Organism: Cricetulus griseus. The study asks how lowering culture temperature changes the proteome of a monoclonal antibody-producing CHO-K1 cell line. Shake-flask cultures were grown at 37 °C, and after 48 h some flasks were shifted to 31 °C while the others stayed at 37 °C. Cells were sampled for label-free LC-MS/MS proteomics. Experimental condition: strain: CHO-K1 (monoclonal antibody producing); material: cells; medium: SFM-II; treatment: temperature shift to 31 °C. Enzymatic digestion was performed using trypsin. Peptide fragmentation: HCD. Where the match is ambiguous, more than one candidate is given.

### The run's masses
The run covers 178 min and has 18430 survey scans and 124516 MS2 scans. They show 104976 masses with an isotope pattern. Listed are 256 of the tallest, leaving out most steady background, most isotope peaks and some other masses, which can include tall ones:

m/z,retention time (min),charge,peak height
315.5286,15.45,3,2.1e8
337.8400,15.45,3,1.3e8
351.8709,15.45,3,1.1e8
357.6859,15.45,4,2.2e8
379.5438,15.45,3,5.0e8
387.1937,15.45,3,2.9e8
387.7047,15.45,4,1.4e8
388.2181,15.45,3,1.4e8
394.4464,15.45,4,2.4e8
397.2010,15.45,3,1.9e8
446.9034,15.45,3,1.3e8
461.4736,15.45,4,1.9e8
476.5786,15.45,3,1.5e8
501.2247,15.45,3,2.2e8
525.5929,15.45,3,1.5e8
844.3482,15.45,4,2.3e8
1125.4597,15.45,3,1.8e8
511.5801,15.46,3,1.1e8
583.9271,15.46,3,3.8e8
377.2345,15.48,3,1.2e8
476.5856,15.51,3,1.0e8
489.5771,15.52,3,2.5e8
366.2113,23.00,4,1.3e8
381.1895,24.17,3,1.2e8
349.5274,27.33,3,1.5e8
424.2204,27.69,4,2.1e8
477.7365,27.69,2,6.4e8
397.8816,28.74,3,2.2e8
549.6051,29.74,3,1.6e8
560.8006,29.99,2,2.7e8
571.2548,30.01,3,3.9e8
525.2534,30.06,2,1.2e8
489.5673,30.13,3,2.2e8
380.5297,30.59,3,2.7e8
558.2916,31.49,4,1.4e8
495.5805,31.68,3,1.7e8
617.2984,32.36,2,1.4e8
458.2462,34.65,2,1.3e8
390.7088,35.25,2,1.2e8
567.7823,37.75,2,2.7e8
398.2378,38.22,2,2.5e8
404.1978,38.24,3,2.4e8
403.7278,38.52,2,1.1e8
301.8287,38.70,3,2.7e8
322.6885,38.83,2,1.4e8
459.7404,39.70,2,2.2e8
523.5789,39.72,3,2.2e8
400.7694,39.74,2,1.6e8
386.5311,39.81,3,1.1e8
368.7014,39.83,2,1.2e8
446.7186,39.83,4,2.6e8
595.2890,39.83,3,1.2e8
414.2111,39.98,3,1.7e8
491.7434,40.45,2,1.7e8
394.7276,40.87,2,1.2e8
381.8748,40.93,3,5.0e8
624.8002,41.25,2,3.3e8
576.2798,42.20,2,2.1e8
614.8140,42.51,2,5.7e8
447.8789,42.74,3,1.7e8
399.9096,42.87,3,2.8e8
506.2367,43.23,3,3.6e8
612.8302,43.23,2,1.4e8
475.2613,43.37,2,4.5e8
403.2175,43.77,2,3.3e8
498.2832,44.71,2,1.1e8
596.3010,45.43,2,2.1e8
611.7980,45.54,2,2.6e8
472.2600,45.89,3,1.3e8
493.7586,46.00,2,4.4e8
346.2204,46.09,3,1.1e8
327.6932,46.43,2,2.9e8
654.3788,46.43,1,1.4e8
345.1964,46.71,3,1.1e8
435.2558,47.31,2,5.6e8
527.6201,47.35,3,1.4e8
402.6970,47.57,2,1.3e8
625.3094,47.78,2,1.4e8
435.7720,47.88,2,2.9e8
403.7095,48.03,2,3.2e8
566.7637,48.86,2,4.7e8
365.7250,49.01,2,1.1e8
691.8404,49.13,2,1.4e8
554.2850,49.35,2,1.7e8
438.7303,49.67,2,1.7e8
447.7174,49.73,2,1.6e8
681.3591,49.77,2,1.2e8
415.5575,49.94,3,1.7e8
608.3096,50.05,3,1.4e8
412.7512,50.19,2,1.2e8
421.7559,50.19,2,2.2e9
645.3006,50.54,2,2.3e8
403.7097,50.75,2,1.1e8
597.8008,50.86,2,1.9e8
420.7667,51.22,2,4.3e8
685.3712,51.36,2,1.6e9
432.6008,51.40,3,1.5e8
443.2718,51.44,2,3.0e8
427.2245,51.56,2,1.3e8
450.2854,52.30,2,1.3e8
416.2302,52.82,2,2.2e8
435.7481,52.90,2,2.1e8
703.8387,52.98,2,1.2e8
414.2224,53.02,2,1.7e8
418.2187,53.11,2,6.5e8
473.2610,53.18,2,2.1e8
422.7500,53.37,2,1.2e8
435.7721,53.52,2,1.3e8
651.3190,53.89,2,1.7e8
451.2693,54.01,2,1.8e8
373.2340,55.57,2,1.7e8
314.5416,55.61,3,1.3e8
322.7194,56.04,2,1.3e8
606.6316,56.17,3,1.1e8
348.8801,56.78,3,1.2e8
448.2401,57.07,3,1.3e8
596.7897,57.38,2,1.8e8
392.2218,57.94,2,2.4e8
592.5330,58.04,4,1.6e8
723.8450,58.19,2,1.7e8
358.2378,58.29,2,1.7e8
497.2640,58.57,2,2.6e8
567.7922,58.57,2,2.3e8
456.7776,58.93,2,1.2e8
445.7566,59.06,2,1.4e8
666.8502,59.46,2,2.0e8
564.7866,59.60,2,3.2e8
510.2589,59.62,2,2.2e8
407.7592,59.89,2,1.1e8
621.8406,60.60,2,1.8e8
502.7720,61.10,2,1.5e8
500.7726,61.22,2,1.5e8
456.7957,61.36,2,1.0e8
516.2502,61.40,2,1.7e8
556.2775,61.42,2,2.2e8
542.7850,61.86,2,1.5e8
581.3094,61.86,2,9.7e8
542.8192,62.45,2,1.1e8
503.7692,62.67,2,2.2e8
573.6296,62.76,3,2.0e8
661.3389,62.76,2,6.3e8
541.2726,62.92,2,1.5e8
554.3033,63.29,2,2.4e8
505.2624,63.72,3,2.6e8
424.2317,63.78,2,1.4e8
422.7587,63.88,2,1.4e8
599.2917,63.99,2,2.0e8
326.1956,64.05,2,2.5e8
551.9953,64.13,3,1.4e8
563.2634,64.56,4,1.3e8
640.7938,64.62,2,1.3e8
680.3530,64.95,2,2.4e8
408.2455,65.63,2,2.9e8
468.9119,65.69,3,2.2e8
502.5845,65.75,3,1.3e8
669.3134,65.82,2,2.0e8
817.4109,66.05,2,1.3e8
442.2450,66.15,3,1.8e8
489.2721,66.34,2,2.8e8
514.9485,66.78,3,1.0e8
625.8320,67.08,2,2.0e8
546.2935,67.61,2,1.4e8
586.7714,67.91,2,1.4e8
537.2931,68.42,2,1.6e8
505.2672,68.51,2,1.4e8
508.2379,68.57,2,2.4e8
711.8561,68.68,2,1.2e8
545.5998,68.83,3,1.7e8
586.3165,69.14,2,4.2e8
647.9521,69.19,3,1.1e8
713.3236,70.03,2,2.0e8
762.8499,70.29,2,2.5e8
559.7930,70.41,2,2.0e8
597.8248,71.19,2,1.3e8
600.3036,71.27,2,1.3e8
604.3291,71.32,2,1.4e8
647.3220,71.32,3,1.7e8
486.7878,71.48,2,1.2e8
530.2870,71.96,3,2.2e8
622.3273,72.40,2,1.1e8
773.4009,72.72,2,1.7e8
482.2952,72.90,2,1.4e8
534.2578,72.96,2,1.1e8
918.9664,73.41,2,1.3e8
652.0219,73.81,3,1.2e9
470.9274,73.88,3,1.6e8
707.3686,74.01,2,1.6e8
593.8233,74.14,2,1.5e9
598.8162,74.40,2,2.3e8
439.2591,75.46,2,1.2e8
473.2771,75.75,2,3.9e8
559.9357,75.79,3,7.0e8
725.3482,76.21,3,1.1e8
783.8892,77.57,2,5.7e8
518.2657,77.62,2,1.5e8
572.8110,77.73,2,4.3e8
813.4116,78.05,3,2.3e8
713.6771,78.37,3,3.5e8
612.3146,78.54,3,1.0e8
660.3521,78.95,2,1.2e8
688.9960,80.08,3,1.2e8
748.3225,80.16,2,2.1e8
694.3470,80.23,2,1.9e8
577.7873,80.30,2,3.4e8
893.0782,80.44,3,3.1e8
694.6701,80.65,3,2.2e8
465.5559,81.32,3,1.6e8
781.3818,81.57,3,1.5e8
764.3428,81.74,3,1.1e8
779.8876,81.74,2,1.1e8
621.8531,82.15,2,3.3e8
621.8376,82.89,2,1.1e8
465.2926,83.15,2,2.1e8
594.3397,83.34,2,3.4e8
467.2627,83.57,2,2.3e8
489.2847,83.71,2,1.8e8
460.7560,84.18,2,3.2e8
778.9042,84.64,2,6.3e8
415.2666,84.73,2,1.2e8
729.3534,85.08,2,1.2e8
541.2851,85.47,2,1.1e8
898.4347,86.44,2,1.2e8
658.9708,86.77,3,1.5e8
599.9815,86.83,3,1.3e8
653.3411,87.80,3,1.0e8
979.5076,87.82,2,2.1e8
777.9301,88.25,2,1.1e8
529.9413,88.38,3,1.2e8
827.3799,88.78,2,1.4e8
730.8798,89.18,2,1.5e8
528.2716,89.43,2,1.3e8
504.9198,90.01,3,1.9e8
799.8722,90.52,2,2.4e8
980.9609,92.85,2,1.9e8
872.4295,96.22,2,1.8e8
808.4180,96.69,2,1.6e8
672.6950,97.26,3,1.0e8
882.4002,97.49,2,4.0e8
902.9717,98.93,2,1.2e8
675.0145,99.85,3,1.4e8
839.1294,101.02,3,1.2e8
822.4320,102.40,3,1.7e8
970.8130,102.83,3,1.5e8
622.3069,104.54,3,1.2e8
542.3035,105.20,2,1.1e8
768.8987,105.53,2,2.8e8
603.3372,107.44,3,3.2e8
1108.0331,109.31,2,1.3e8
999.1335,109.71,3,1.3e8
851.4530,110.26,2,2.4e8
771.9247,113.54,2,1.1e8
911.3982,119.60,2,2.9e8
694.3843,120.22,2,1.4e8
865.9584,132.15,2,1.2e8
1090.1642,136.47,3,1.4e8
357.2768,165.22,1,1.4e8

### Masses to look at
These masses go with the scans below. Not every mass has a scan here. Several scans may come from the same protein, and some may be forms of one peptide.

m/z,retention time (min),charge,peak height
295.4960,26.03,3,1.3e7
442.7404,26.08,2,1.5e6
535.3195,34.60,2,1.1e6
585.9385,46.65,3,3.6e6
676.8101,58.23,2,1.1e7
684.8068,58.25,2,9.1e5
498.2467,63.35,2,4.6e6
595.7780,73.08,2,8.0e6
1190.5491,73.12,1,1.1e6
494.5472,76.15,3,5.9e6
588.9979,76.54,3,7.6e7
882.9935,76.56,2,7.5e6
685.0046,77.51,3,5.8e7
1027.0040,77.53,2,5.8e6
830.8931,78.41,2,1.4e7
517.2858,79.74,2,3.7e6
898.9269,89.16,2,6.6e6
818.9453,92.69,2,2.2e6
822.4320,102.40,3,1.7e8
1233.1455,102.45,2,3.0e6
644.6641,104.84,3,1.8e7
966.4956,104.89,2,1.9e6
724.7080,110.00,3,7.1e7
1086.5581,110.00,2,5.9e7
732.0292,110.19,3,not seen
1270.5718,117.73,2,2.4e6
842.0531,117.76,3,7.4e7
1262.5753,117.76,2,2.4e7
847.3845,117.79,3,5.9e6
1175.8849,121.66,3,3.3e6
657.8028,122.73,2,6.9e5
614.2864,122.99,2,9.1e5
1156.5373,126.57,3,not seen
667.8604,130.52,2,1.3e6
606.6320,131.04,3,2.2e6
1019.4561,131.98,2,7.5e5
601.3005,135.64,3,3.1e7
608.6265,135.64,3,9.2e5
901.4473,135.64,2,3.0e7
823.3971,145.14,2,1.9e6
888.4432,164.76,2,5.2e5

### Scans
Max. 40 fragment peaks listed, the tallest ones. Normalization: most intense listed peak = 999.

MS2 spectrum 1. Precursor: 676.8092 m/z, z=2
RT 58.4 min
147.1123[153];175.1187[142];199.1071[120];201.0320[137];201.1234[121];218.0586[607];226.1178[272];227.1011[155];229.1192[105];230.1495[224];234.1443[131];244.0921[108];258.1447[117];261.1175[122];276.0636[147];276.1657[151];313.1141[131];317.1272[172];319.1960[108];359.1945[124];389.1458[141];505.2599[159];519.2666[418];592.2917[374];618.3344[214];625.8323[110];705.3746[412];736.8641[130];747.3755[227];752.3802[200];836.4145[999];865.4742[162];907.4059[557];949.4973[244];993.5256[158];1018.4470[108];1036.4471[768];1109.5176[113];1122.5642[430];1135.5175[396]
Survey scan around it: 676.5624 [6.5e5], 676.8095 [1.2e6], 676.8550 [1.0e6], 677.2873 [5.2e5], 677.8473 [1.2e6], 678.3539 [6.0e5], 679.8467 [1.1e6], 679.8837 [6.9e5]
Best candidate: GADC(+57.02)IMLSGETAK
Conf.: 99%
Annotation: y1+ 147.1123; y2-NH3+ 201.1234; b3+ 244.0921; internal LSG 258.1447; y3+ 319.1960; internal DC(+57.02)I 389.1458; y5+ 505.2599; y6+ 592.2917; y7+ 705.3746; y8+ 836.4145; y9+ 949.4973

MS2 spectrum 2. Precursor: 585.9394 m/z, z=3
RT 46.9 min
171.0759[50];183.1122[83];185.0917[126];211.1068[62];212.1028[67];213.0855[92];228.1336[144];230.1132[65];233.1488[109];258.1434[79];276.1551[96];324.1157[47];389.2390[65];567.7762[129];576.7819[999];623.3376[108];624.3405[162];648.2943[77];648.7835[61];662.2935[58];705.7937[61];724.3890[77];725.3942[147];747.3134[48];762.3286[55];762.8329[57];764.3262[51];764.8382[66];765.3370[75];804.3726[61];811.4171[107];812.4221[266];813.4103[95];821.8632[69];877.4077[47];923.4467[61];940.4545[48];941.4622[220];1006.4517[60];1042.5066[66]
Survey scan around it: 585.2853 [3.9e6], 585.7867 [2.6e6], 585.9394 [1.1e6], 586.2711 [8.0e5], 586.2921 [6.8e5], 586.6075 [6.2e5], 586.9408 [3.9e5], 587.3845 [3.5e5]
Best candidate: LNFSHGTHEYHAETI
Conf.: 80%
Runners-up: another sequence or form (confidence 20%)
Annotation: b2-NH3+ 211.1068; b2+ 228.1336; y2+ 233.1488; b11++ 662.2935; b13++ 762.3286; b13++ 13C 762.8329; y13++ 764.8382; y13++ 13C 765.3370; y14++ 821.8632

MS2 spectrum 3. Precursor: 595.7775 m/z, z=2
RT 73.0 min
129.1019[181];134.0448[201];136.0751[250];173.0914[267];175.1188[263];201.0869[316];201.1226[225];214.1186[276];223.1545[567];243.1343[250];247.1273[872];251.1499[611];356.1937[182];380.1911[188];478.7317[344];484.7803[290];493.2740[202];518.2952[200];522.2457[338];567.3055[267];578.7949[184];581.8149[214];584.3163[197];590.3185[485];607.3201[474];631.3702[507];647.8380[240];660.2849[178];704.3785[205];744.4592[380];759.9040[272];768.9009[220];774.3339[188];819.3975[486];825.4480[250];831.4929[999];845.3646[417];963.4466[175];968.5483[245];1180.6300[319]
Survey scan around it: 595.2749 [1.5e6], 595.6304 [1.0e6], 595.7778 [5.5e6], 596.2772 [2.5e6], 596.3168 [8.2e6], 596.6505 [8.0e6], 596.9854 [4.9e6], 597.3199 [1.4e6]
Best candidate: AESSDVANAVLD
Conf.: 99%
Annotation: y1+ 134.0448; a2+ 173.0914; b2+ 201.0869; y2+ 247.1273; b7+ 660.2849; b8+ 774.3339; b9+ 845.3646

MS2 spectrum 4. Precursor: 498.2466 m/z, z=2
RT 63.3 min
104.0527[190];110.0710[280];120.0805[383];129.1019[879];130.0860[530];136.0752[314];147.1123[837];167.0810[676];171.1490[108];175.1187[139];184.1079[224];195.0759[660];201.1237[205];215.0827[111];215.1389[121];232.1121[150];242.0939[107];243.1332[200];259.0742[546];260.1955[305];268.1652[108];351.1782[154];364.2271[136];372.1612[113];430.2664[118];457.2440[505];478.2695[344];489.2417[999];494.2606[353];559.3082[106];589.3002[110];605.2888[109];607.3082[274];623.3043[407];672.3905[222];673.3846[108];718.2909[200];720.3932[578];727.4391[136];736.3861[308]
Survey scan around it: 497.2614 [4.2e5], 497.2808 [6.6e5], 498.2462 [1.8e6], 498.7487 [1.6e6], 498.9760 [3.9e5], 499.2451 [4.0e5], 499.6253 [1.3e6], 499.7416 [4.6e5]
Best candidate: QM(+15.99)LESMIK
Conf.: 80%
Runners-up: QMLESM(+15.99)IK (confidence 15%)
Annotation, assuming the first: imm(M) 104.0527; y1-H2O+ 129.1019; y1-NH3+ 130.0860; y1+ 147.1123; internal LE-CO 215.1389; internal LE 243.1332; b2-NH3+ 259.0742; y2+ 260.1955; b3-NH3+ 372.1612; y4+ 478.2695; parent-H2O++ 489.2417; y5-H2O+ 589.3002; y5+ 607.3082; b6-H2O+ 718.2909; y6+ 720.3932

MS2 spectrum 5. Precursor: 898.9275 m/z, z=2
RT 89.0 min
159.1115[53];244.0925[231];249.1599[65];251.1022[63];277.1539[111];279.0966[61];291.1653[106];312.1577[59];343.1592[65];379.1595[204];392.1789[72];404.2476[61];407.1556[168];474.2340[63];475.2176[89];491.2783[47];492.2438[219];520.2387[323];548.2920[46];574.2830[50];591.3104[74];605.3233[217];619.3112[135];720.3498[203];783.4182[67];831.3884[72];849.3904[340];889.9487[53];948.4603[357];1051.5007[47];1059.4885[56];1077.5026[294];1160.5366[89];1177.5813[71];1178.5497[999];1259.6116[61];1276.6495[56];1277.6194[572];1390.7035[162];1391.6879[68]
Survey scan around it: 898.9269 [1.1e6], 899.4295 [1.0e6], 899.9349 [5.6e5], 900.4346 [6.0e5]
Best candidate: GADYLVTEVEN(+0.98)GGSLGSK
Conf.: 99%
Annotation: b3+ 244.0925; internal YL-CO 249.1599; internal DY-CO 251.1022; internal YL 277.1539; internal DY 279.0966; y3+ 291.1653; a4+ 379.1595; internal DYL 392.1789; y4+ 404.2476; b4+ 407.1556; y5+ 491.2783; a5+ 492.2438; b5+ 520.2387; a6+ 591.3104; y7+ 605.3233; b6+ 619.3112; b7+ 720.3498; b8-H2O+ 831.3884; b8+ 849.3904; b9+ 948.4603; b10-H2O+ 1059.4885; b10+ 1077.5026; y12-H2O+ 1160.5366; y12+ 1178.5497; y13-H2O+ 1259.6116; y13+ 1277.6194; y14+ 1390.7035

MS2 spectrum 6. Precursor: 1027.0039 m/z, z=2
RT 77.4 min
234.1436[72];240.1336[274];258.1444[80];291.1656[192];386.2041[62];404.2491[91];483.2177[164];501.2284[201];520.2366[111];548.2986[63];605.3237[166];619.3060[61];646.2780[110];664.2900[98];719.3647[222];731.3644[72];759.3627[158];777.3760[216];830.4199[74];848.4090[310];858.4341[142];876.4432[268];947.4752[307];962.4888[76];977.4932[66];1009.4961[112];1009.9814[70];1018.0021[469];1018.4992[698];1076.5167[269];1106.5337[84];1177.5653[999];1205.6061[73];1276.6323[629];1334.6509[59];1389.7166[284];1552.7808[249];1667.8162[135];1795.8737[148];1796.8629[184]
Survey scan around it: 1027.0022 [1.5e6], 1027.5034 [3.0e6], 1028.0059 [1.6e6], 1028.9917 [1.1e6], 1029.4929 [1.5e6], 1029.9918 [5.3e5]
Compared with scan 5, this peptide measures about 256.15 Da heavier. The peaks in common include that scan's y3+, y4+ and y7+.
Best candidate: EKGADYLVTEVENGGSLGSK
Conf.: 99%
Annotation: y2+ 234.1436; b2-H2O+ 240.1336; b2+ 258.1444; y3+ 291.1656; b4+ 386.2041; y4+ 404.2491; b5-H2O+ 483.2177; b5+ 501.2284; y6+ 548.2986; y7+ 605.3237; b6-H2O+ 646.2780; b6+ 664.2900; y8+ 719.3647; b7-H2O+ 759.3627; b7+ 777.3760; y9+ 848.4090; b8-H2O+ 858.4341; b8+ 876.4432; y10+ 947.4752; y19++ 962.4888; b9+ 977.4932; parent-H2O++ 1018.0021; parent-NH3++ 1018.4992; y11+ 1076.5167; b10+ 1106.5337; y12+ 1177.5653; b11+ 1205.6061; y13+ 1276.6323; b12+ 1334.6509; y14+ 1389.7166; y15+ 1552.7808; y16+ 1667.8162; y18+ 1795.8737; y18+ 13C 1796.8629

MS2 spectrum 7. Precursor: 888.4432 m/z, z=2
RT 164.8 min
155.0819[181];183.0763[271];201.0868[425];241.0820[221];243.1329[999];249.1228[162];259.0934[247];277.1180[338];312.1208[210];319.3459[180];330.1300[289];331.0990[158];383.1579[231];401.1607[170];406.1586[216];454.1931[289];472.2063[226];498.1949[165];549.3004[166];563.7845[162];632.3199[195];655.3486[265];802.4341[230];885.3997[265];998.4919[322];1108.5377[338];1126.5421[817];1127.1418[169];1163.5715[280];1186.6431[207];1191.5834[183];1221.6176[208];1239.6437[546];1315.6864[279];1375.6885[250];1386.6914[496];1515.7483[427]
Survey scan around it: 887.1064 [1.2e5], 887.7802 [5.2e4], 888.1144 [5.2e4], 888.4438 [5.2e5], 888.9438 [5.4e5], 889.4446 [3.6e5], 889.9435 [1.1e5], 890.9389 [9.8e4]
Best candidate: EAEAAIYHLQLFEEL
Conf.: 99%
Annotation: b2-H2O+ 183.0763; b2+ 201.0868; internal EE-H2O 241.0820; y2-H2O+ 243.1329; internal FE-CO 249.1228; internal EE 259.0934; internal FE 277.1180; b3-H2O+ 312.1208; b3+ 330.1300; b4-H2O+ 383.1579; b4+ 401.1607; internal FEE 406.1586; b5-H2O+ 454.1931; b5+ 472.2063; b10++ 563.7845; y5-H2O+ 632.3199; b8+ 885.3997; b9+ 998.4919; b10-H2O+ 1108.5377; b10+ 1126.5421; y9+ 1191.5834; b11-H2O+ 1221.6176; b11+ 1239.6437; b12+ 1386.6914; b13+ 1515.7483

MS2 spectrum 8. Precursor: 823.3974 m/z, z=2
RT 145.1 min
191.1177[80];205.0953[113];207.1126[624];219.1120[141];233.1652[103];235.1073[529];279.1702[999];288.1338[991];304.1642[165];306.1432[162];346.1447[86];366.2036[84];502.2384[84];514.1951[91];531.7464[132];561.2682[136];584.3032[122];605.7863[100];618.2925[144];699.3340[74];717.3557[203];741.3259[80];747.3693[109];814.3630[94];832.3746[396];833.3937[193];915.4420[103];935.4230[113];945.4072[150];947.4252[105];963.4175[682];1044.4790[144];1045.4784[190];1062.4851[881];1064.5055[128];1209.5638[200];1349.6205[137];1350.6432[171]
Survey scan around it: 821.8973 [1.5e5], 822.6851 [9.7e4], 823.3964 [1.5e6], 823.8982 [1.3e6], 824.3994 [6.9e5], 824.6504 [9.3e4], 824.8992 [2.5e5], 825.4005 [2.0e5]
Best candidate: FGVEQGVDMVFASFI
Conf.: 99%
Annotation: internal FA-CO 191.1177; b2+ 205.0953; internal SF-CO 207.1126; internal FA 219.1120; internal SF 235.1073; y2+ 279.1702; internal FAS-H2O 288.1338; b3+ 304.1642; internal FAS 306.1432; internal VDM 346.1447; y3+ 366.2036; b5+ 561.2682; y5+ 584.3032; b6+ 618.2925; b7-H2O+ 699.3340; b7+ 717.3557; b8-H2O+ 814.3630; b8+ 832.3746; a9+ 935.4230; b9-H2O+ 945.4072; b9+ 963.4175; b10-H2O+ 1044.4790; b10-NH3+ 1045.4784; b10+ 1062.4851; b11+ 1209.5638; b13-H2O+ 1349.6205

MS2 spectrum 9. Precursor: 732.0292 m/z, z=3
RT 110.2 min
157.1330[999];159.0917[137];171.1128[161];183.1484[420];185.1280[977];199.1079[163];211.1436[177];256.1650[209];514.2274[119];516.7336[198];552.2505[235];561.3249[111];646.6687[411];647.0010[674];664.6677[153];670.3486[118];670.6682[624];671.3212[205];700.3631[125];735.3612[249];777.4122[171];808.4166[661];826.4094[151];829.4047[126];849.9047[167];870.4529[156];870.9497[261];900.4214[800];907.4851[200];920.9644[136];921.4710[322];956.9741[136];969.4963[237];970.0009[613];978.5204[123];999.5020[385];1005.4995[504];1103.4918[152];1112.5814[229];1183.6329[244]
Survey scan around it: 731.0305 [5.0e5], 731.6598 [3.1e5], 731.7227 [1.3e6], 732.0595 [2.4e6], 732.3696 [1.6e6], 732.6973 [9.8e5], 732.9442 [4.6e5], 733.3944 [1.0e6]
Best candidate: LAPITNDPTEAAAVGAVEASFK, carrying a sodium ion in place of a proton (+21.982 Da) at an undetermined site
Conf.: 40%
Runners-up: another sequence or form (confidence 60%)
Annotation: a2+ 157.1330; b2+ 185.1280; y15++ 735.3612; y8+ 808.4166; y17++ 849.9047; y18++ 900.4214; y9+ 907.4851; y10+ 978.5204; y20++ 1005.4995

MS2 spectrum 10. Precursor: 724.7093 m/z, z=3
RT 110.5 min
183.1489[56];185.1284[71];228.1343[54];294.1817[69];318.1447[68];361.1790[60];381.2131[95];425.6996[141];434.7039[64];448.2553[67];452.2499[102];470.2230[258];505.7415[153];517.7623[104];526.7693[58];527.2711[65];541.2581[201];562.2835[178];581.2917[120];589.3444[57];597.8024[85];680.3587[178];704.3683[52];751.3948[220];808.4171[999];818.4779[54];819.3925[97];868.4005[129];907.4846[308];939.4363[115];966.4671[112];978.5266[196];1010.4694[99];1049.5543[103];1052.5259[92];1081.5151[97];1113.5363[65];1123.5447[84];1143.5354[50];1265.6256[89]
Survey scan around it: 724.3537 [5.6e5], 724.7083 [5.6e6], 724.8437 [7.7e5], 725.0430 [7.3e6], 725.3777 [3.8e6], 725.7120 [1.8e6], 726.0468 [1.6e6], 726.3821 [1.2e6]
Best candidate: LAPITNDPTEAAAVGAVEASFK
Conf.: 99%
Annotation: b2+ 185.1284; internal AVG 228.1343; y2+ 294.1817; y3+ 381.2131; y4+ 452.2499; internal PTEAA 470.2230; internal PITND 541.2581; y5+ 581.2917; y6+ 680.3587; y7+ 751.3948; y8+ 808.4171; y9+ 907.4846; y10+ 978.5266; y11+ 1049.5543; b10+ 1052.5259; b11+ 1123.5447; b13+ 1265.6256

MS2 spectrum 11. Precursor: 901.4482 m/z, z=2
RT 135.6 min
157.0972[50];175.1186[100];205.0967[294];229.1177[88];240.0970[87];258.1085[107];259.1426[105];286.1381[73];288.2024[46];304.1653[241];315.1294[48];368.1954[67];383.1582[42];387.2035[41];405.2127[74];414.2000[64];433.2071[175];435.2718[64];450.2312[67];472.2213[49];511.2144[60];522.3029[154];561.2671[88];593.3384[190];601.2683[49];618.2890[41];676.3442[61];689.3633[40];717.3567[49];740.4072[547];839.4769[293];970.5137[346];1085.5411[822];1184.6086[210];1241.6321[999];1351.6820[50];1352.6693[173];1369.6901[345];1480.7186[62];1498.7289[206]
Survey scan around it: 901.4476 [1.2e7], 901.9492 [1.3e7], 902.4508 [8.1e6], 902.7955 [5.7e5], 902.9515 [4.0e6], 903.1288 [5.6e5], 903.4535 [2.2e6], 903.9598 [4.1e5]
Relative to scan 8, this peptide measures about 156.10 Da heavier. Recurring here: scan 8's b2+, b3+, b5+, b6+ and b7+. Moved by the same mass: that scan's y2+ to 435.2718 (y3+ here), y3+ to 522.3029 (y4+ here), y5+ to 740.4072 (y6+ here).
Best candidate: FGVEQGVDMVFASFIR
Conf.: 99%
Annotation: internal GV 157.0972; y1+ 175.1186; b2+ 205.0967; internal VE 229.1177; internal EQ-H2O 240.0970; internal EQ 258.1085; internal GVE 286.1381; y2+ 288.2024; b3+ 304.1653; internal EQG 315.1294; a4+ 405.2127; internal GVEQ 414.2000; b4+ 433.2071; y3+ 435.2718; y4+ 522.3029; b5+ 561.2671; y5+ 593.3384; b6+ 618.2890; y12-H2O++ 676.3442; a7+ 689.3633; b7+ 717.3567; y6+ 740.4072; y7+ 839.4769; y8+ 970.5137; y9+ 1085.5411; y10+ 1184.6086; y11+ 1241.6321; y12-H2O+ 1351.6820; y12-NH3+ 1352.6693; y12+ 1369.6901; y13-H2O+ 1480.7186; y13+ 1498.7289

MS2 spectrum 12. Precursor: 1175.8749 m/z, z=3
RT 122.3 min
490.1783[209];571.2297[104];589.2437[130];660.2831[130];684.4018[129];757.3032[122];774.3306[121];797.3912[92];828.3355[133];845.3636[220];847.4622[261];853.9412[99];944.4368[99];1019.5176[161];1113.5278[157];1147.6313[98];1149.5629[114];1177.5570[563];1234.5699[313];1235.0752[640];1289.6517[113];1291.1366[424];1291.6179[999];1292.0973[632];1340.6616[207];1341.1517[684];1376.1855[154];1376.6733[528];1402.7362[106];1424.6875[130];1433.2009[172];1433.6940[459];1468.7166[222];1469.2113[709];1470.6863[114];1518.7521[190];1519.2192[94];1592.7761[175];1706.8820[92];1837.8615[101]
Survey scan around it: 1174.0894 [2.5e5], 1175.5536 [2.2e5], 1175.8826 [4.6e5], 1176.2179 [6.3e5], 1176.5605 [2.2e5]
Best candidate: no confident match

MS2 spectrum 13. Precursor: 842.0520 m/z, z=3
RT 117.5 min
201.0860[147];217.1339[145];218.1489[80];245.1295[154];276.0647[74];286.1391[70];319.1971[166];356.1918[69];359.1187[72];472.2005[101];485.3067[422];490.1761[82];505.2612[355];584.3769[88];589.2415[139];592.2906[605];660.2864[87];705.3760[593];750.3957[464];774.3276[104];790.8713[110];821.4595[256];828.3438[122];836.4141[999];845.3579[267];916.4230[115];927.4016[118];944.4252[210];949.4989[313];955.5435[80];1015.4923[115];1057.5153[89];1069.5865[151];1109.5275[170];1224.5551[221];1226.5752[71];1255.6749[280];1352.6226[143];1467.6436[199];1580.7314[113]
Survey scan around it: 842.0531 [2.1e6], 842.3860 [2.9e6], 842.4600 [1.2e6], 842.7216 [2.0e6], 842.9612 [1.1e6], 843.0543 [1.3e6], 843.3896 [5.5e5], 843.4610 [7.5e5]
Relative to scan 1, the neutral mass is about 1171.53 Da heavier. Recurring here: scan 1's y3+, y5+, y6+, y7+, y8+ and y9+.
Best candidate: AESSDVANAVLDGADC(+57.02)IMLSGETAK
Conf.: 99%
Annotation: b2+ 201.0860; internal IM-CO 217.1339; y2+ 218.1489; internal IM 245.1295; internal DC(+57.02) 276.0647; internal DVA 286.1391; y3+ 319.1971; internal VANA 356.1918; internal DGAD 359.1187; b5+ 490.1761; y5+ 505.2612; b6+ 589.2415; y6+ 592.2906; b7+ 660.2864; y7+ 705.3760; b8+ 774.3276; y15++ 790.8713; b9-NH3+ 828.3438; y8+ 836.4141; b9+ 845.3579; b10-NH3+ 927.4016; b10+ 944.4252; y9+ 949.4989; b11+ 1057.5153; y10+ 1109.5275; y11+ 1224.5551; y13+ 1352.6226; y14+ 1467.6436; y15+ 1580.7314
Probably co-isolated: ALPFWNEEIVPQIK (2+), giving y4+ 485.3067; y5+ 584.3769; y8+ 955.5435; y9+ 1069.5865

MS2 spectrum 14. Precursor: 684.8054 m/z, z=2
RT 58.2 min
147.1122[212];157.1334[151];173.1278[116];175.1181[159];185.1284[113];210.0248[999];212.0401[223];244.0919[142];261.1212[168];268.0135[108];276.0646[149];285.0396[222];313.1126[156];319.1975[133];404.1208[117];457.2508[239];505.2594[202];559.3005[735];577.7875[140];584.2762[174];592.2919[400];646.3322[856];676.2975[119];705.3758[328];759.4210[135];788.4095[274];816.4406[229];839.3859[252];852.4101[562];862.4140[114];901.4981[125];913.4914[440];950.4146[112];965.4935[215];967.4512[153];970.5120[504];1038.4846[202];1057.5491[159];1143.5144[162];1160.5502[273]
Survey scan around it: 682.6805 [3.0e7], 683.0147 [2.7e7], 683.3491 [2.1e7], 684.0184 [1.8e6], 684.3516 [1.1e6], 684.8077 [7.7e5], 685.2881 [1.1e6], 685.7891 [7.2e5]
Relative to scan 1, the neutral mass is about 15.99 Da heavier. Recurring here: scan 1's b3+, y1+, y3+, y5+, y6+ and y7+. Shifted by that mass: that scan's y8+ to 852.4101, y9+ to 965.4935.
Best candidate: GADC(+57.02)IM(+15.99)LSGETAK
Conf.: 99%
Annotation: y1+ 147.1122; b3+ 244.0919; y3+ 319.1975; b4+ 404.1208; y5+ 505.2594; y6+ 592.2919; parent-NH3++ 676.2975; y7+ 705.3758; y8-CH4SO+ 788.4095; y8+ 852.4101; y9-CH4SO+ 901.4981; y9+ 965.4935

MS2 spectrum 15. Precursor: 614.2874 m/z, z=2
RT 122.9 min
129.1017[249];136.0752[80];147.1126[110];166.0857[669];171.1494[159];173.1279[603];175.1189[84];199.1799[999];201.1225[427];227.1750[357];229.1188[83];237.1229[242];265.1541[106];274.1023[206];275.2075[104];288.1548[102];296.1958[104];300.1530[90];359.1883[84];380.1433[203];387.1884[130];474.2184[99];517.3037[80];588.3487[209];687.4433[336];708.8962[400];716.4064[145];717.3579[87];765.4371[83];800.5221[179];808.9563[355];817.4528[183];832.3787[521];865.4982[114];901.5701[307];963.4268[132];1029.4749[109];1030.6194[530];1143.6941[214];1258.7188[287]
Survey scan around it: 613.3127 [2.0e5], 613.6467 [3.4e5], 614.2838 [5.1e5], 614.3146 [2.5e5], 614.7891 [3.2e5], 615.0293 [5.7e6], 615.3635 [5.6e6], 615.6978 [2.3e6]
Against scan 8, this peptide measures about 418.22 Da lighter. Shared peaks include that scan's b7+, b8+ and b9+. Moved by the same mass: that scan's y5+ to 166.0857 (y1+ here).
Best candidate: FGVEQGVDMVF
Conf.: 80%
Runners-up: another sequence or form (confidence 20%)
Annotation: y1+ 166.0857; y2+ 265.1541; b7+ 717.3579; b8+ 832.3787; b9+ 963.4268

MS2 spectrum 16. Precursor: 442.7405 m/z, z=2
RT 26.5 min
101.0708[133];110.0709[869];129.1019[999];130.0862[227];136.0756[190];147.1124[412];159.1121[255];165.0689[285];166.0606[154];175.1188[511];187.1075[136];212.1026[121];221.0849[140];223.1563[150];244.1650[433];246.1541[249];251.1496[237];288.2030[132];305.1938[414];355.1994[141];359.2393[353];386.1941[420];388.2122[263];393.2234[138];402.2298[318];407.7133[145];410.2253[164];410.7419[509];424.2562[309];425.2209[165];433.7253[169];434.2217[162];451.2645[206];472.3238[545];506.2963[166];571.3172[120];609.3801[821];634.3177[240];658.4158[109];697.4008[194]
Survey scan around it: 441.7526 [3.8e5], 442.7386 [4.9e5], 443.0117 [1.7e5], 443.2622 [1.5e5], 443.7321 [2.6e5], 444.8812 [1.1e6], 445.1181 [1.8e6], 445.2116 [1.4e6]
Best candidate: M(+15.99)QHLIAR
Conf.: 99%
Annotation: imm(Q) 101.0708; imm(H) 110.0709; y1+ 175.1188; b2-CH4SO+ 212.1026; y2+ 246.1541; y5++ 305.1938; y3+ 359.2393; parent-CH4SO++ 410.7419; parent-NH3++ 434.2217; y4+ 472.3238; y5+ 609.3801

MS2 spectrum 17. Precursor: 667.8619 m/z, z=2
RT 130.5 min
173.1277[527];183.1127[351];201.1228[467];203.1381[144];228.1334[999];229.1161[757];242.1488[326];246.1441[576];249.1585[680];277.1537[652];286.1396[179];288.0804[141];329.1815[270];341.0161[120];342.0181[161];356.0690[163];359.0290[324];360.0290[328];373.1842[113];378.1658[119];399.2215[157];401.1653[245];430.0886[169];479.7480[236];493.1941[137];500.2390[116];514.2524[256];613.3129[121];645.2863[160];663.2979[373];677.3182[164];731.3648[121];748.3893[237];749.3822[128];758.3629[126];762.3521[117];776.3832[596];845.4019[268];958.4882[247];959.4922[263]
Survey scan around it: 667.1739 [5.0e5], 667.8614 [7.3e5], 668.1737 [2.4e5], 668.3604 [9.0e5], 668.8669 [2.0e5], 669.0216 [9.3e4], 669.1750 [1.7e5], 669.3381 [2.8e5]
Best candidate: IYVDDGLISLQV
Conf.: 90%
Annotation: y2-H2O+ 228.1334; y2-NH3+ 229.1161; y2+ 246.1441; a2+ 249.1585; b2+ 277.1537; internal DGL 286.1396; internal DDG 288.0804; internal SLQ 329.1815; internal YVD 378.1658; internal DGLI 399.2215; internal DDGL 401.1653; internal YVDD 493.1941; b6-H2O+ 645.2863; b6+ 663.2979; a7+ 748.3893; b7-H2O+ 758.3629; b7+ 776.3832; b9-H2O+ 958.4882; y9+ 959.4922

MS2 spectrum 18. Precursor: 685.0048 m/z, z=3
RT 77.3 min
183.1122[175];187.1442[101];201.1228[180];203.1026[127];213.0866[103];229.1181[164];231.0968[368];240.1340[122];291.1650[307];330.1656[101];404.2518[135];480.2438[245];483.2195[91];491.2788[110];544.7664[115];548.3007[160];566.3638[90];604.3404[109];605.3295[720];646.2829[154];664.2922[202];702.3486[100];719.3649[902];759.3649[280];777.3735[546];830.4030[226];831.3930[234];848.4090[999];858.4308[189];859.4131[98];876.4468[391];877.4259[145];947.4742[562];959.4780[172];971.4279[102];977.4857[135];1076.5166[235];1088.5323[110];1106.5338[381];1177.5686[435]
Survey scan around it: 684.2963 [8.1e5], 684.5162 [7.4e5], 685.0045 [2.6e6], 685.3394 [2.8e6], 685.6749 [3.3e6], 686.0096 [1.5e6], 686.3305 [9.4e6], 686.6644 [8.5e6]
The same neutral mass as scan 6, at another charge and at about the same time. The peaks in common include scan 6's y4+, y6+, y7+, y8+, y9+, y10+, y11+ and y12+.
Best candidate: EKGADYLVTEVENGGSLGSK
Conf.: 99%
Annotation: internal VT-H2O 183.1122; internal VT 201.1228; internal TE-CO 203.1026; internal TE-H2O 213.0866; internal EV 229.1181; internal TE 231.0968; b2-H2O+ 240.1340; y3+ 291.1650; internal VTE 330.1656; y4+ 404.2518; b9-H2O++ 480.2438; b5-H2O+ 483.2195; y5+ 491.2788; b10-H2O++ 544.7664; y6+ 548.3007; y7+ 605.3295; b6-H2O+ 646.2829; b6+ 664.2922; y8-NH3+ 702.3486; y8+ 719.3649; b7-H2O+ 759.3649; b7+ 777.3735; y9-H2O+ 830.4030; y9+ 848.4090; b8-H2O+ 858.4308; b8-NH3+ 859.4131; b8+ 876.4468; y10+ 947.4742; b9-H2O+ 959.4780; b9+ 977.4857; y11+ 1076.5166; b10-H2O+ 1088.5323; b10+ 1106.5338; y12+ 1177.5686

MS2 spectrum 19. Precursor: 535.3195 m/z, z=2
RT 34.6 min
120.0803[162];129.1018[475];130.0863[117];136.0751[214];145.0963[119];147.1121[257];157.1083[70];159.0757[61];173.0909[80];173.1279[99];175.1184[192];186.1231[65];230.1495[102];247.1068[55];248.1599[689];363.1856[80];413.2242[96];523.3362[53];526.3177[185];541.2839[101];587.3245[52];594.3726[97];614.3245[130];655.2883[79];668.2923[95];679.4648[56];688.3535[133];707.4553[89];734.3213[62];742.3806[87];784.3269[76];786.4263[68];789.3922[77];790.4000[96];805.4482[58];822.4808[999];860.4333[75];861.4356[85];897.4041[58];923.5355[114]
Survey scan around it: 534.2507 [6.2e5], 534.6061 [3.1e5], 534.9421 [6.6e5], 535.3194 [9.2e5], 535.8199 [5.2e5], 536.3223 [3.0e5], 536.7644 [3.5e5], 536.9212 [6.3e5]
Best candidate: RPVAVALDTK
Conf.: 99%
Annotation: y1-H2O+ 129.1018; y1-NH3+ 130.0863; y1+ 147.1121; y2-H2O+ 230.1495; y2+ 248.1599; y3+ 363.1856; b5+ 523.3362; parent-H2O++ 526.3177; b6+ 594.3726; a7+ 679.4648; b7+ 707.4553; b8-NH3+ 805.4482; b8+ 822.4808; b9+ 923.5355

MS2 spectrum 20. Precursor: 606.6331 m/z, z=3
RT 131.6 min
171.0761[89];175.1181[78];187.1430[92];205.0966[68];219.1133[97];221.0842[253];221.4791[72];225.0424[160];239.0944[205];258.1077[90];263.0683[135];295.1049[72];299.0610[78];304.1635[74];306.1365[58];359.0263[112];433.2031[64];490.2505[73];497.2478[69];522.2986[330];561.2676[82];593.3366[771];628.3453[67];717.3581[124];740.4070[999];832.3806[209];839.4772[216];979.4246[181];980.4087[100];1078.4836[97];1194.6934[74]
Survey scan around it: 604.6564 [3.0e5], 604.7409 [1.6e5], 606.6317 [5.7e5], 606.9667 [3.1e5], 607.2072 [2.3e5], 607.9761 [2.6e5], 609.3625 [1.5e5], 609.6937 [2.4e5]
Compared with scan 11, this peptide measures about 16.00 Da heavier. The peaks in common include scan 11's b4+, b5+, b7+, y1+, y4+, y5+, y6+ and y7+.
Best candidate: FGVEQGVDM(+15.99)VFASFIR
Conf.: 99%
Annotation: y1+ 175.1181; b2+ 205.0966; internal FA 219.1133; internal EQ 258.1077; internal DM(+15.99) 263.0683; b3+ 304.1635; b4+ 433.2031; y4+ 522.2986; b5+ 561.2676; y5+ 593.3366; b7+ 717.3581; y6+ 740.4070; b8+ 832.3806; y7+ 839.4772; b9+ 979.4246; b10+ 1078.4836

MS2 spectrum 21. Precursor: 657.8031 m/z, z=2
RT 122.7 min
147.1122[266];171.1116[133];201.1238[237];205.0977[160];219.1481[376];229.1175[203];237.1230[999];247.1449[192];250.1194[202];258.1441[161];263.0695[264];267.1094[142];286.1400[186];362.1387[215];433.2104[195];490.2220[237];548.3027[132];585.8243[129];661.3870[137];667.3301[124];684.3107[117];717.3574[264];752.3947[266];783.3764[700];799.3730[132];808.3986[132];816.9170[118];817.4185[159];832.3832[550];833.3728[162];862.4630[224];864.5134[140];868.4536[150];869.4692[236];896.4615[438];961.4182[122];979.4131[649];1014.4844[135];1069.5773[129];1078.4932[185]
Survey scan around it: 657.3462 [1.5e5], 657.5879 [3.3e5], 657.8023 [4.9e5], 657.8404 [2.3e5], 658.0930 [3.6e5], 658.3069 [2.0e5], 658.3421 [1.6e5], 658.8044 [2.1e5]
Against scan 20, this peptide measures about 503.29 Da lighter. The peaks in common include that scan's b2+, b4+, b7+, b8+, b9+ and b10+. Moved by the same mass: that scan's y6+ to 237.1230 (y2+ here).
Best candidate: FGVEQGVDM(+15.99)VFA
Conf.: 99%
Annotation: b2+ 205.0977; y2+ 237.1230; internal GVE 286.1400; internal VDM(+15.99) 362.1387; b4+ 433.2104; b7+ 717.3574; b8+ 832.3832; b9-H2O+ 961.4182; b9+ 979.4131; b10-CH4SO+ 1014.4844; b10+ 1078.4932

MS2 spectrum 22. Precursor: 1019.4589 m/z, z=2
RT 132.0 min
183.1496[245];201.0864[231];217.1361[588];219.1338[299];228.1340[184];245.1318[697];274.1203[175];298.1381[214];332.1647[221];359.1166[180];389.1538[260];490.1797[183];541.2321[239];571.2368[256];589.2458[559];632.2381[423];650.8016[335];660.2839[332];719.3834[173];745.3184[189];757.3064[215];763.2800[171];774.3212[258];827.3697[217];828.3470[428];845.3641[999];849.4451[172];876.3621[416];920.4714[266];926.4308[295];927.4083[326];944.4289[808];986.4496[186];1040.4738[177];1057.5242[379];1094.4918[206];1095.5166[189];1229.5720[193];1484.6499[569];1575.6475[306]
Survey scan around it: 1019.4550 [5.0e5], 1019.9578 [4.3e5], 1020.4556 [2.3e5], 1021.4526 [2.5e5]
Compared with scan 13, the neutral mass is about 486.23 Da lighter. Shared peaks include scan 13's b2+, b5+, b6+, b7+, b8+, b9+, b10+ and b11+. Shifted by that mass: that scan's y15+ to 1094.4918 (y10+ here).
Best candidate: AESSDVANAVLDGADC(+57.02)IMLS
Conf.: 99%
Annotation: b2+ 201.0864; internal IM-CO 217.1361; y2+ 219.1338; internal IM 245.1318; internal C(+57.02)I 274.1203; y3-H2O+ 332.1647; b5+ 490.1797; b6-H2O+ 571.2368; b6+ 589.2458; b7+ 660.2839; b8-NH3+ 757.3064; b8+ 774.3212; b9-NH3+ 828.3470; b9+ 845.3641; b10-H2O+ 926.4308; b10-NH3+ 927.4083; b10+ 944.4289; b11-NH3+ 1040.4738; b11+ 1057.5242; y10+ 1094.4918; b13+ 1229.5720; b16+ 1575.6475

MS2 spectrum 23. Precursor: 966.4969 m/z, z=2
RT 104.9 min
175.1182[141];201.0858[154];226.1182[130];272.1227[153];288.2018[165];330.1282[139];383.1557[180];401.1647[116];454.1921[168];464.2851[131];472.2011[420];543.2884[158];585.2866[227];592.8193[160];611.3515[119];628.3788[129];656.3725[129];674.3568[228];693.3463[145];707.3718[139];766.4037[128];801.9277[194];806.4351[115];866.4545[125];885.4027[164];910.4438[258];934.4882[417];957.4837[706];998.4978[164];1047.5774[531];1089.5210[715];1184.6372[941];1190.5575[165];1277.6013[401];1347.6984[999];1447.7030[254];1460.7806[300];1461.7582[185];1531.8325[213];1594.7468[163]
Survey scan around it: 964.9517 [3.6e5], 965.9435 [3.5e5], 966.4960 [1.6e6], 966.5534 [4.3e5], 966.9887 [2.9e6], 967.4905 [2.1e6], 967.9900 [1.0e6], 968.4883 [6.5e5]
Against scan 7, the neutral mass is about 156.11 Da heavier. Shared peaks include scan 7's b2+, b3+, b4+, b5+, b8+ and b9+. Shifted by that mass: scan 7's y9+ to 1347.6984 (y10+ here).
Best candidate: EAEAAIYHLQLFEELR
Conf.: 99%
Annotation: y1+ 175.1182; b2+ 201.0858; internal AEA 272.1227; y2+ 288.2018; b3+ 330.1282; b4-H2O+ 383.1557; b4+ 401.1647; b5-H2O+ 454.1921; b5+ 472.2011; b6+ 585.2866; y9++ 592.8193; y10++ 674.3568; y5+ 693.3463; y12++ 766.4037; y13++ 801.9277; y6+ 806.4351; y14++ 866.4545; b8+ 885.4027; y7+ 934.4882; parent-H2O++ 957.4837; b9+ 998.4978; y8+ 1047.5774; y9+ 1184.6372; y10+ 1347.6984; y11+ 1460.7806; y12+ 1531.8325
Probably co-isolated: LPQFGISTPGSDLDMNIK (2+), giving b5+ 543.2884; b6+ 656.3725; y10+ 1089.5210; y11+ 1190.5575; y12+ 1277.6013; y14+ 1447.7030

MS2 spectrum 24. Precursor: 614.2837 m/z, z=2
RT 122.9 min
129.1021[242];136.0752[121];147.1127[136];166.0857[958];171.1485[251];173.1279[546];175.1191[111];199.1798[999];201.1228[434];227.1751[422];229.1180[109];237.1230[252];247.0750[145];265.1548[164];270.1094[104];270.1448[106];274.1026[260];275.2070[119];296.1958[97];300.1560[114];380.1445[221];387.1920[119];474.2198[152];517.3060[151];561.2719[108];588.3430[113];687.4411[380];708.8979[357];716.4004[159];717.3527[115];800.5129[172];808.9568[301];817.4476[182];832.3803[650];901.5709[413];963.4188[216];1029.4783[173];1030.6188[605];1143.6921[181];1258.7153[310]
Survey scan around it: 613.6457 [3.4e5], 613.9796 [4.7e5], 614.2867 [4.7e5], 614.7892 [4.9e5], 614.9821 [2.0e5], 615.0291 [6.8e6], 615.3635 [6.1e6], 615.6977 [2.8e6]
Compared with scan 8, the neutral mass is about 418.23 Da lighter. The peaks in common include scan 8's b5+, b7+, b8+ and b9+.
Best candidate: FGVEQGVDMVF
Conf.: 99%
Annotation: y1+ 166.0857; y2+ 265.1548; b5+ 561.2719; b7+ 717.3527; b8+ 832.3803; b9+ 963.4188

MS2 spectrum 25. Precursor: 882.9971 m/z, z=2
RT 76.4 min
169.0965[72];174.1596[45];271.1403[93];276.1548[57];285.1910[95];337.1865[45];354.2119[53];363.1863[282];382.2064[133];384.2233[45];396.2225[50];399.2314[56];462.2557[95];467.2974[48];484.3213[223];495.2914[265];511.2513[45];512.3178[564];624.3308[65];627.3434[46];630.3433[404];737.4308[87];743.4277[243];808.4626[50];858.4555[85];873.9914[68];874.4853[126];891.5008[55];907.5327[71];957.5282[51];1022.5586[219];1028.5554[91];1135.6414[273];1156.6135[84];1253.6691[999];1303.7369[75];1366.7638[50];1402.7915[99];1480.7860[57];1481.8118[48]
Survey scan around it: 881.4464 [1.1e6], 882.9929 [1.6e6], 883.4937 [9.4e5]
Best candidate: KGVNLPGAAVDLPAVSEK
Conf.: 99%
Annotation: b2-NH3+ 169.0965; internal GVN 271.1403; y2+ 276.1548; b3+ 285.1910; y3+ 363.1863; b4-NH3+ 382.2064; internal GVNL 384.2233; b9-NH3++ 396.2225; b4+ 399.2314; y4+ 462.2557; a5+ 484.3213; b5-NH3+ 495.2914; internal PGAAVD 511.2513; b5+ 512.3178; y13++ 627.3434; y6+ 630.3433; b8+ 737.4308; y7+ 743.4277; b9+ 808.4626; y8+ 858.4555; parent-H2O++ 873.9914; parent-NH3++ 874.4853; b10+ 907.5327; y9+ 957.5282; b11+ 1022.5586; y10+ 1028.5554; b12+ 1135.6414; y12+ 1156.6135; y13+ 1253.6691; b14+ 1303.7369; y14+ 1366.7638; b15+ 1402.7915; y15+ 1480.7860

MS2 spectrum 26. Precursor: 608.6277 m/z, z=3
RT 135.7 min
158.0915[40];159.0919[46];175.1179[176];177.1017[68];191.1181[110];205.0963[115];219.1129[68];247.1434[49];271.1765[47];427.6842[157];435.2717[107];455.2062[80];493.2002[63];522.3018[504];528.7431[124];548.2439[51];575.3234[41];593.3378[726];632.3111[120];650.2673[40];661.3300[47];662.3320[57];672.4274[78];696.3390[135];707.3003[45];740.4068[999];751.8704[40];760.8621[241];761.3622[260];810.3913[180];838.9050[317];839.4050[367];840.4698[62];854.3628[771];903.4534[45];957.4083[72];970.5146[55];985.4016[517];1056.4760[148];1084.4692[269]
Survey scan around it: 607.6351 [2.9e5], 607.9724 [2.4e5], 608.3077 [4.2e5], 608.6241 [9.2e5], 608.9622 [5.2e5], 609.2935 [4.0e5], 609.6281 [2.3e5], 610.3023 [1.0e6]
Relative to scan 11, this peptide measures about 21.98 Da heavier. The peaks in common include scan 11's b2+, y1+, y3+, y4+, y5+, y6+ and y8+.
Best candidate: FGVEQGVDMVFASFIR plus a sodium ion in place of a proton (+21.982 Da), site not determined
Conf.: 90%
Annotation: y1-NH3+ 158.0915; y1+ 175.1179; a2+ 177.1017; internal FA-CO 191.1181; b2+ 205.0963; internal FA 219.1129; internal VF 247.1434; y2-NH3+ 271.1765; y3+ 435.2717; y4+ 522.3018; y5-H2O+ 575.3234; y5+ 593.3378; y11++ 632.3111; y12++ 696.3390; y6+ 740.4068; y13++ 760.8621; y13++ 13C 761.3622; y14++ 810.3913; y15++ 838.9050; y15++ 13C 839.4050; b8+ 854.3628; a9+ 957.4083; y8+ 970.5146; b9+ 985.4016; a10+ 1056.4760; b10+ 1084.4692

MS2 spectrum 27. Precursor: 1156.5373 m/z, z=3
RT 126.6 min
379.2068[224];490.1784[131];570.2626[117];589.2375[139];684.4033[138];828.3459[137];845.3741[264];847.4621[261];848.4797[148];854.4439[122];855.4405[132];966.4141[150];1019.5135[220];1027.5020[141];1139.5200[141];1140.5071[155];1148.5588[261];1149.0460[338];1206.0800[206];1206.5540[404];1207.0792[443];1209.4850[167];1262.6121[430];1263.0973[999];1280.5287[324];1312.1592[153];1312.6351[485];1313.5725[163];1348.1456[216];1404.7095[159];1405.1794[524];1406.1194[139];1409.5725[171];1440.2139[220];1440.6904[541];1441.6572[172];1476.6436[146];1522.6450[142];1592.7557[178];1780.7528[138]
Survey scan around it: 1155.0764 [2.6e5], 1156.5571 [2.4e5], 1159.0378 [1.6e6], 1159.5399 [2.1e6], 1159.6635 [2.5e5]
Relative to scan 13, this peptide measures about 943.46 Da heavier. Recurring here: that scan's b5+, b6+ and b9+. Shifted by that mass, divided by the ion's charge: that scan's y15++ to 1262.6121 (y24++ here).
Best candidate: AESSDVANAVLDGADCIMLSGETAKGDYPLEAVR
Conf.: 90%
Annotation: b5+ 490.1784; b6+ 589.2375; y6+ 684.4033; b9-NH3+ 828.3459; b9+ 845.3741; y7+ 847.4621; y9+ 1019.5135; y22++ 1148.5588; y23++ 1206.0800; y24++ 1262.6121; y25++ 1312.1592; y28++ 1440.2139

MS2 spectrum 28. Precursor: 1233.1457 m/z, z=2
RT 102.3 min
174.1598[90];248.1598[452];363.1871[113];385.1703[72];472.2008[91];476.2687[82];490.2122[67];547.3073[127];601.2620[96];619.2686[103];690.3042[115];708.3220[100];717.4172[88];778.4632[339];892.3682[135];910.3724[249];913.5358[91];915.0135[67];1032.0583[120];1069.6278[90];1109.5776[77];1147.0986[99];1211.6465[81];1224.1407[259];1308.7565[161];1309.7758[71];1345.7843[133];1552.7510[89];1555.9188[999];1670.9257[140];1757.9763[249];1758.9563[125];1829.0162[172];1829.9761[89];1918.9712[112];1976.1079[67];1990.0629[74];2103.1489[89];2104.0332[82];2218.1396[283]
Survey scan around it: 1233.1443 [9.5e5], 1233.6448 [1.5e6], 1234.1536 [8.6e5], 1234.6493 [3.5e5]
Against scan 19, this peptide measures about 1395.65 Da heavier. Shared peaks include that scan's y2+ and y3+. Shifted by that mass: that scan's b5+ to 1918.9712 (b18+ here), b6+ to 1990.0629 (b19+ here), b7+ to 2103.1489 (b20+ here), b8+ to 2218.1396 (b21+ here).
Best candidate: TATESFASDPILYRPVAVALDTK
Conf.: 99%
Annotation: y2+ 248.1598; y3+ 363.1871; b4-H2O+ 385.1703; b5-H2O+ 472.2008; y4+ 476.2687; b5+ 490.2122; y5+ 547.3073; b6-H2O+ 619.2686; b7-H2O+ 690.3042; b7+ 708.3220; y7+ 717.4172; y14++ 778.4632; b9-H2O+ 892.3682; b9+ 910.3724; y9+ 913.5358; y17++ 915.0135; y19++ 1032.0583; y10+ 1069.6278; b21++ 1109.5776; y21++ 1147.0986; parent-H2O++ 1224.1407; y12+ 1345.7843; b14+ 1552.7510; y14+ 1555.9188; y15+ 1670.9257; y16+ 1757.9763; y17+ 1829.0162; b18+ 1918.9712; y18+ 1976.1079; b19+ 1990.0629; b20+ 2103.1489; b21+ 2218.1396

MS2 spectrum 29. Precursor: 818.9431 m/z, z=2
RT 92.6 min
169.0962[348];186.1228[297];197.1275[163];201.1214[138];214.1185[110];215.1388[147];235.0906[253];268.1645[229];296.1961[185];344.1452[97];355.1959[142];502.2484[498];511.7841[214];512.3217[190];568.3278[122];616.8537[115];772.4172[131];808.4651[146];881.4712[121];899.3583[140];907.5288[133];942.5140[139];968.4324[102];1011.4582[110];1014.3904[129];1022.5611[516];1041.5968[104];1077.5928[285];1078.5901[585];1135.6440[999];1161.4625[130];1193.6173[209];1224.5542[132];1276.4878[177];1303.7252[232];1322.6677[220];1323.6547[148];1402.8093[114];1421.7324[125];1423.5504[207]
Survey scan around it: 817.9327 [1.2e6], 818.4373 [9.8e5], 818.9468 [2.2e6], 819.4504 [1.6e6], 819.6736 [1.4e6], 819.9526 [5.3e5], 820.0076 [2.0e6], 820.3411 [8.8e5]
Against scan 25, the neutral mass is about 128.11 Da lighter. Recurring here: scan 25's b5+, b9+, b10+, b11+, b12+, b14+ and b15+.
Best candidate: KGVNLPGAAVDLPAVSE
Conf.: 99%
Annotation: b2-NH3+ 169.0962; b2+ 186.1228; internal VN 214.1185; y2+ 235.0906; b3-NH3+ 268.1645; internal PAVS 355.1959; y5+ 502.2484; b11++ 511.7841; b5+ 512.3217; b12++ 568.3278; b13++ 616.8537; b9+ 808.4651; b10+ 907.5288; b11+ 1022.5611; b12+ 1135.6440; b14+ 1303.7252; b15+ 1402.8093

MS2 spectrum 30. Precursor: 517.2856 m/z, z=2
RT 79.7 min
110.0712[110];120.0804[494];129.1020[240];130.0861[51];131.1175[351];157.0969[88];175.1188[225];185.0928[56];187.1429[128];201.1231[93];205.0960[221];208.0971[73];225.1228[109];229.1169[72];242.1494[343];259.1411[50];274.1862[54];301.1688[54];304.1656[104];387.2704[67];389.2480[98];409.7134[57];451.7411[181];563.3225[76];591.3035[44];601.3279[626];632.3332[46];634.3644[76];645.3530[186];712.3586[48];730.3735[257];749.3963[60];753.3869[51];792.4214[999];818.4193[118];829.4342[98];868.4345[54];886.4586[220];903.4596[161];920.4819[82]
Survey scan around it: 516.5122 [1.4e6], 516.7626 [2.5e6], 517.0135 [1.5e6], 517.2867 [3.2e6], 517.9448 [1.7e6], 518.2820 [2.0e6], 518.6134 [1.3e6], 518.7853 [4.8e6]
Best candidate: LQFEELVR
Conf.: 99%
Annotation: imm(F) 120.0804; y1+ 175.1188; b2-NH3+ 225.1228; b2+ 242.1494; y2+ 274.1862; y3+ 387.2704; y7-H2O++ 451.7411; y5+ 645.3530; y6+ 792.4214; y7-NH3+ 903.4596; y7+ 920.4819

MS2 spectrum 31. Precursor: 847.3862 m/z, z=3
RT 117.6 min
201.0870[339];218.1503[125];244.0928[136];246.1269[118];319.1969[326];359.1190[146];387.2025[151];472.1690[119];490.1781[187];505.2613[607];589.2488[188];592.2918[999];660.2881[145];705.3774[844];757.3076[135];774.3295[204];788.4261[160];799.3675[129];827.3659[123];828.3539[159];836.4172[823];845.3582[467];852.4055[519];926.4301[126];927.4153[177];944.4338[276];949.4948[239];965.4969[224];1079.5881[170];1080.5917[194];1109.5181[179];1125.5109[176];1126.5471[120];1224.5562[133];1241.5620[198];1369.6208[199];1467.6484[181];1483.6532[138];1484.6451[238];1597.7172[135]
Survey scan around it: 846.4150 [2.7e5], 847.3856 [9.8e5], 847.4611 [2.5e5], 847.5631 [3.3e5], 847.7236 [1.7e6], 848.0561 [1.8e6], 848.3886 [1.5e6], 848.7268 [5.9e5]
Against scan 13, the neutral mass is about 16.00 Da heavier. The peaks in common include that scan's b8+, b9+, b10+, y2+, y3+, y5+, y6+ and y7+. Shifted by that mass: that scan's y8+ to 852.4055, y9+ to 965.4969, y10+ to 1125.5109, y14+ to 1483.6532.
Best candidate: AESSDVANAVLDGADC(+57.02)IM(+15.99)LSGETAK
Conf.: 99%
Annotation: b2+ 201.0870; y2+ 218.1503; internal DGA 244.0928; y3+ 319.1969; internal DGAD 359.1190; b5-H2O+ 472.1690; b5+ 490.1781; y5+ 505.2613; b6+ 589.2488; y6+ 592.2918; b7+ 660.2881; y7+ 705.3774; b8-NH3+ 757.3076; b8+ 774.3295; b9-H2O+ 827.3659; b9+ 845.3582; y8+ 852.4055; b10-H2O+ 926.4301; b10-NH3+ 927.4153; b10+ 944.4338; y9+ 965.4969; y10+ 1125.5109; y14+ 1483.6532; y14+ 13C 1484.6451

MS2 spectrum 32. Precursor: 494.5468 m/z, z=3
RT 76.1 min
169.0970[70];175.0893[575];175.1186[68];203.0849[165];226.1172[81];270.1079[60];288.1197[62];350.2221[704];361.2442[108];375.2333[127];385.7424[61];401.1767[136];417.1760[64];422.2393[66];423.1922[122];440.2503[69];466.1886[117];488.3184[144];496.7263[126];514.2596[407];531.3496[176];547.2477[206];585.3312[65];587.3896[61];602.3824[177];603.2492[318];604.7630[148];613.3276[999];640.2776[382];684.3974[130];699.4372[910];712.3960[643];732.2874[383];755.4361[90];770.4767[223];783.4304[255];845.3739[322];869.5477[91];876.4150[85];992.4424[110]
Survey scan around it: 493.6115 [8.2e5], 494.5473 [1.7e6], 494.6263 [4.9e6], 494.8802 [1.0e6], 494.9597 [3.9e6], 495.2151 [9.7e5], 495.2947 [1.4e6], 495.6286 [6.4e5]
Best candidate: AMADTFLEHMC(+57.02)R
Conf.: 99%
Annotation: a2+ 175.0893; y1+ 175.1186; b2+ 203.0849; internal ADT-H2O 270.1079; internal ADT 288.1197; y6++ 423.1922; y3+ 466.1886; y7++ 496.7263; y8++ 547.2477; y4+ 603.2492; y9++ 604.7630; y10++ 640.2776; y5+ 732.2874; y6+ 845.3739; y7+ 992.4424

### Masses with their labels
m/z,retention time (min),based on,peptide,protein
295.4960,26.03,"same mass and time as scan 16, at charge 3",M(+15.99)QHLIAR,Pkm
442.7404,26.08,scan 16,M(+15.99)QHLIAR,Pkm
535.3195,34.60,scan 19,RPVAVALDTK,Pkm
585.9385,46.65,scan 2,LNFSHGTHEYHAETI (uncertain),"Pkm, if the peptide is right"
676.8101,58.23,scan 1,GADC(+57.02)IMLSGETAK,Pkm
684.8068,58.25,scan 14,GADC(+57.02)IM(+15.99)LSGETAK,Pkm
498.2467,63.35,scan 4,QM(+15.99)LESMIK (site uncertain),Pkm
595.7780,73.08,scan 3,AESSDVANAVLD,Pkm
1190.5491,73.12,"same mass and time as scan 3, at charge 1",AESSDVANAVLD,Pkm
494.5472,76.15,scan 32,AMADTFLEHMC(+57.02)R,Pkm
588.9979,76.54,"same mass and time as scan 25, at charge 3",KGVNLPGAAVDLPAVSEK,Pkm
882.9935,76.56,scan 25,KGVNLPGAAVDLPAVSEK,Pkm
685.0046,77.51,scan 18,EKGADYLVTEVENGGSLGSK,Pkm
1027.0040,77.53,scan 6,EKGADYLVTEVENGGSLGSK,Pkm
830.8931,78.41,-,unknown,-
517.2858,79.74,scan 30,LQFEELVR,a variant or close relative of Pkm
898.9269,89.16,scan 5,GADYLVTEVEN(+0.98)GGSLGSK,Pkm
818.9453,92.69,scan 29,KGVNLPGAAVDLPAVSE,Pkm
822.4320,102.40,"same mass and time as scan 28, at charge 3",TATESFASDPILYRPVAVALDTK,Pkm
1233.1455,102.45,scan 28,TATESFASDPILYRPVAVALDTK,Pkm
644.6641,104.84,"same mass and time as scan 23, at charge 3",EAEAAIYHLQLFEELR,Pkm
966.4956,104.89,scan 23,EAEAAIYHLQLFEELR,Pkm
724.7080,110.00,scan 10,LAPITNDPTEAAAVGAVEASFK,Pkm
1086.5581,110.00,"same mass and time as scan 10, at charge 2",LAPITNDPTEAAAVGAVEASFK,Pkm
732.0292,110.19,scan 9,LAPITNDPTEAAAVGAVEASFK with a sodium ion in place of a proton (+21.982 Da) (unlocalised) (only a guess),"Pkm, if the peptide is right"
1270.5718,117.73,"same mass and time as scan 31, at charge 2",AESSDVANAVLDGADC(+57.02)IM(+15.99)LSGETAK,Pkm
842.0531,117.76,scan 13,AESSDVANAVLDGADC(+57.02)IMLSGETAK,Pkm
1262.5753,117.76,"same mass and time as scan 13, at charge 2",AESSDVANAVLDGADC(+57.02)IMLSGETAK,Pkm
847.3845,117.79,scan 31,AESSDVANAVLDGADC(+57.02)IM(+15.99)LSGETAK,Pkm
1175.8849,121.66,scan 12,unknown,-
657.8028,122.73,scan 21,FGVEQGVDM(+15.99)VFA,Pkm
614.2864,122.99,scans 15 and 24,FGVEQGVDMVF,Pkm
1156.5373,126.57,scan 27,AESSDVANAVLDGADCIMLSGETAKGDYPLEAVR,Pkm
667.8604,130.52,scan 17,IYVDDGLISLQV,Pkm
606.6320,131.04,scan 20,FGVEQGVDM(+15.99)VFASFIR,Pkm
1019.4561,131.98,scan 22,AESSDVANAVLDGADC(+57.02)IMLS,Pkm
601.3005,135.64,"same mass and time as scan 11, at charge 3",FGVEQGVDMVFASFIR,Pkm
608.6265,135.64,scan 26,"FGVEQGVDMVFASFIR and a sodium ion in place of a proton (+21.982 Da), position not fixed by the fragments",Pkm
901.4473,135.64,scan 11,FGVEQGVDMVFASFIR,Pkm
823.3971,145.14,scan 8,FGVEQGVDMVFASFI,Pkm
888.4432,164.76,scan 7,EAEAAIYHLQLFEEL,Pkm

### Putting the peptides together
- Scans 1, 3, 4, 5, 6, 7, 8, 10, 11, 13, 14, 16, 17, 18, 19, 20, 21, 22, 23, 24, 25, 26, 27, 28, 29, 30, 31 and 32: 23 peptides of Pyruvate kinase (Pkm, A0A9J7K853) or of its close relatives. Scans 2, 9 and 15 may belong here too.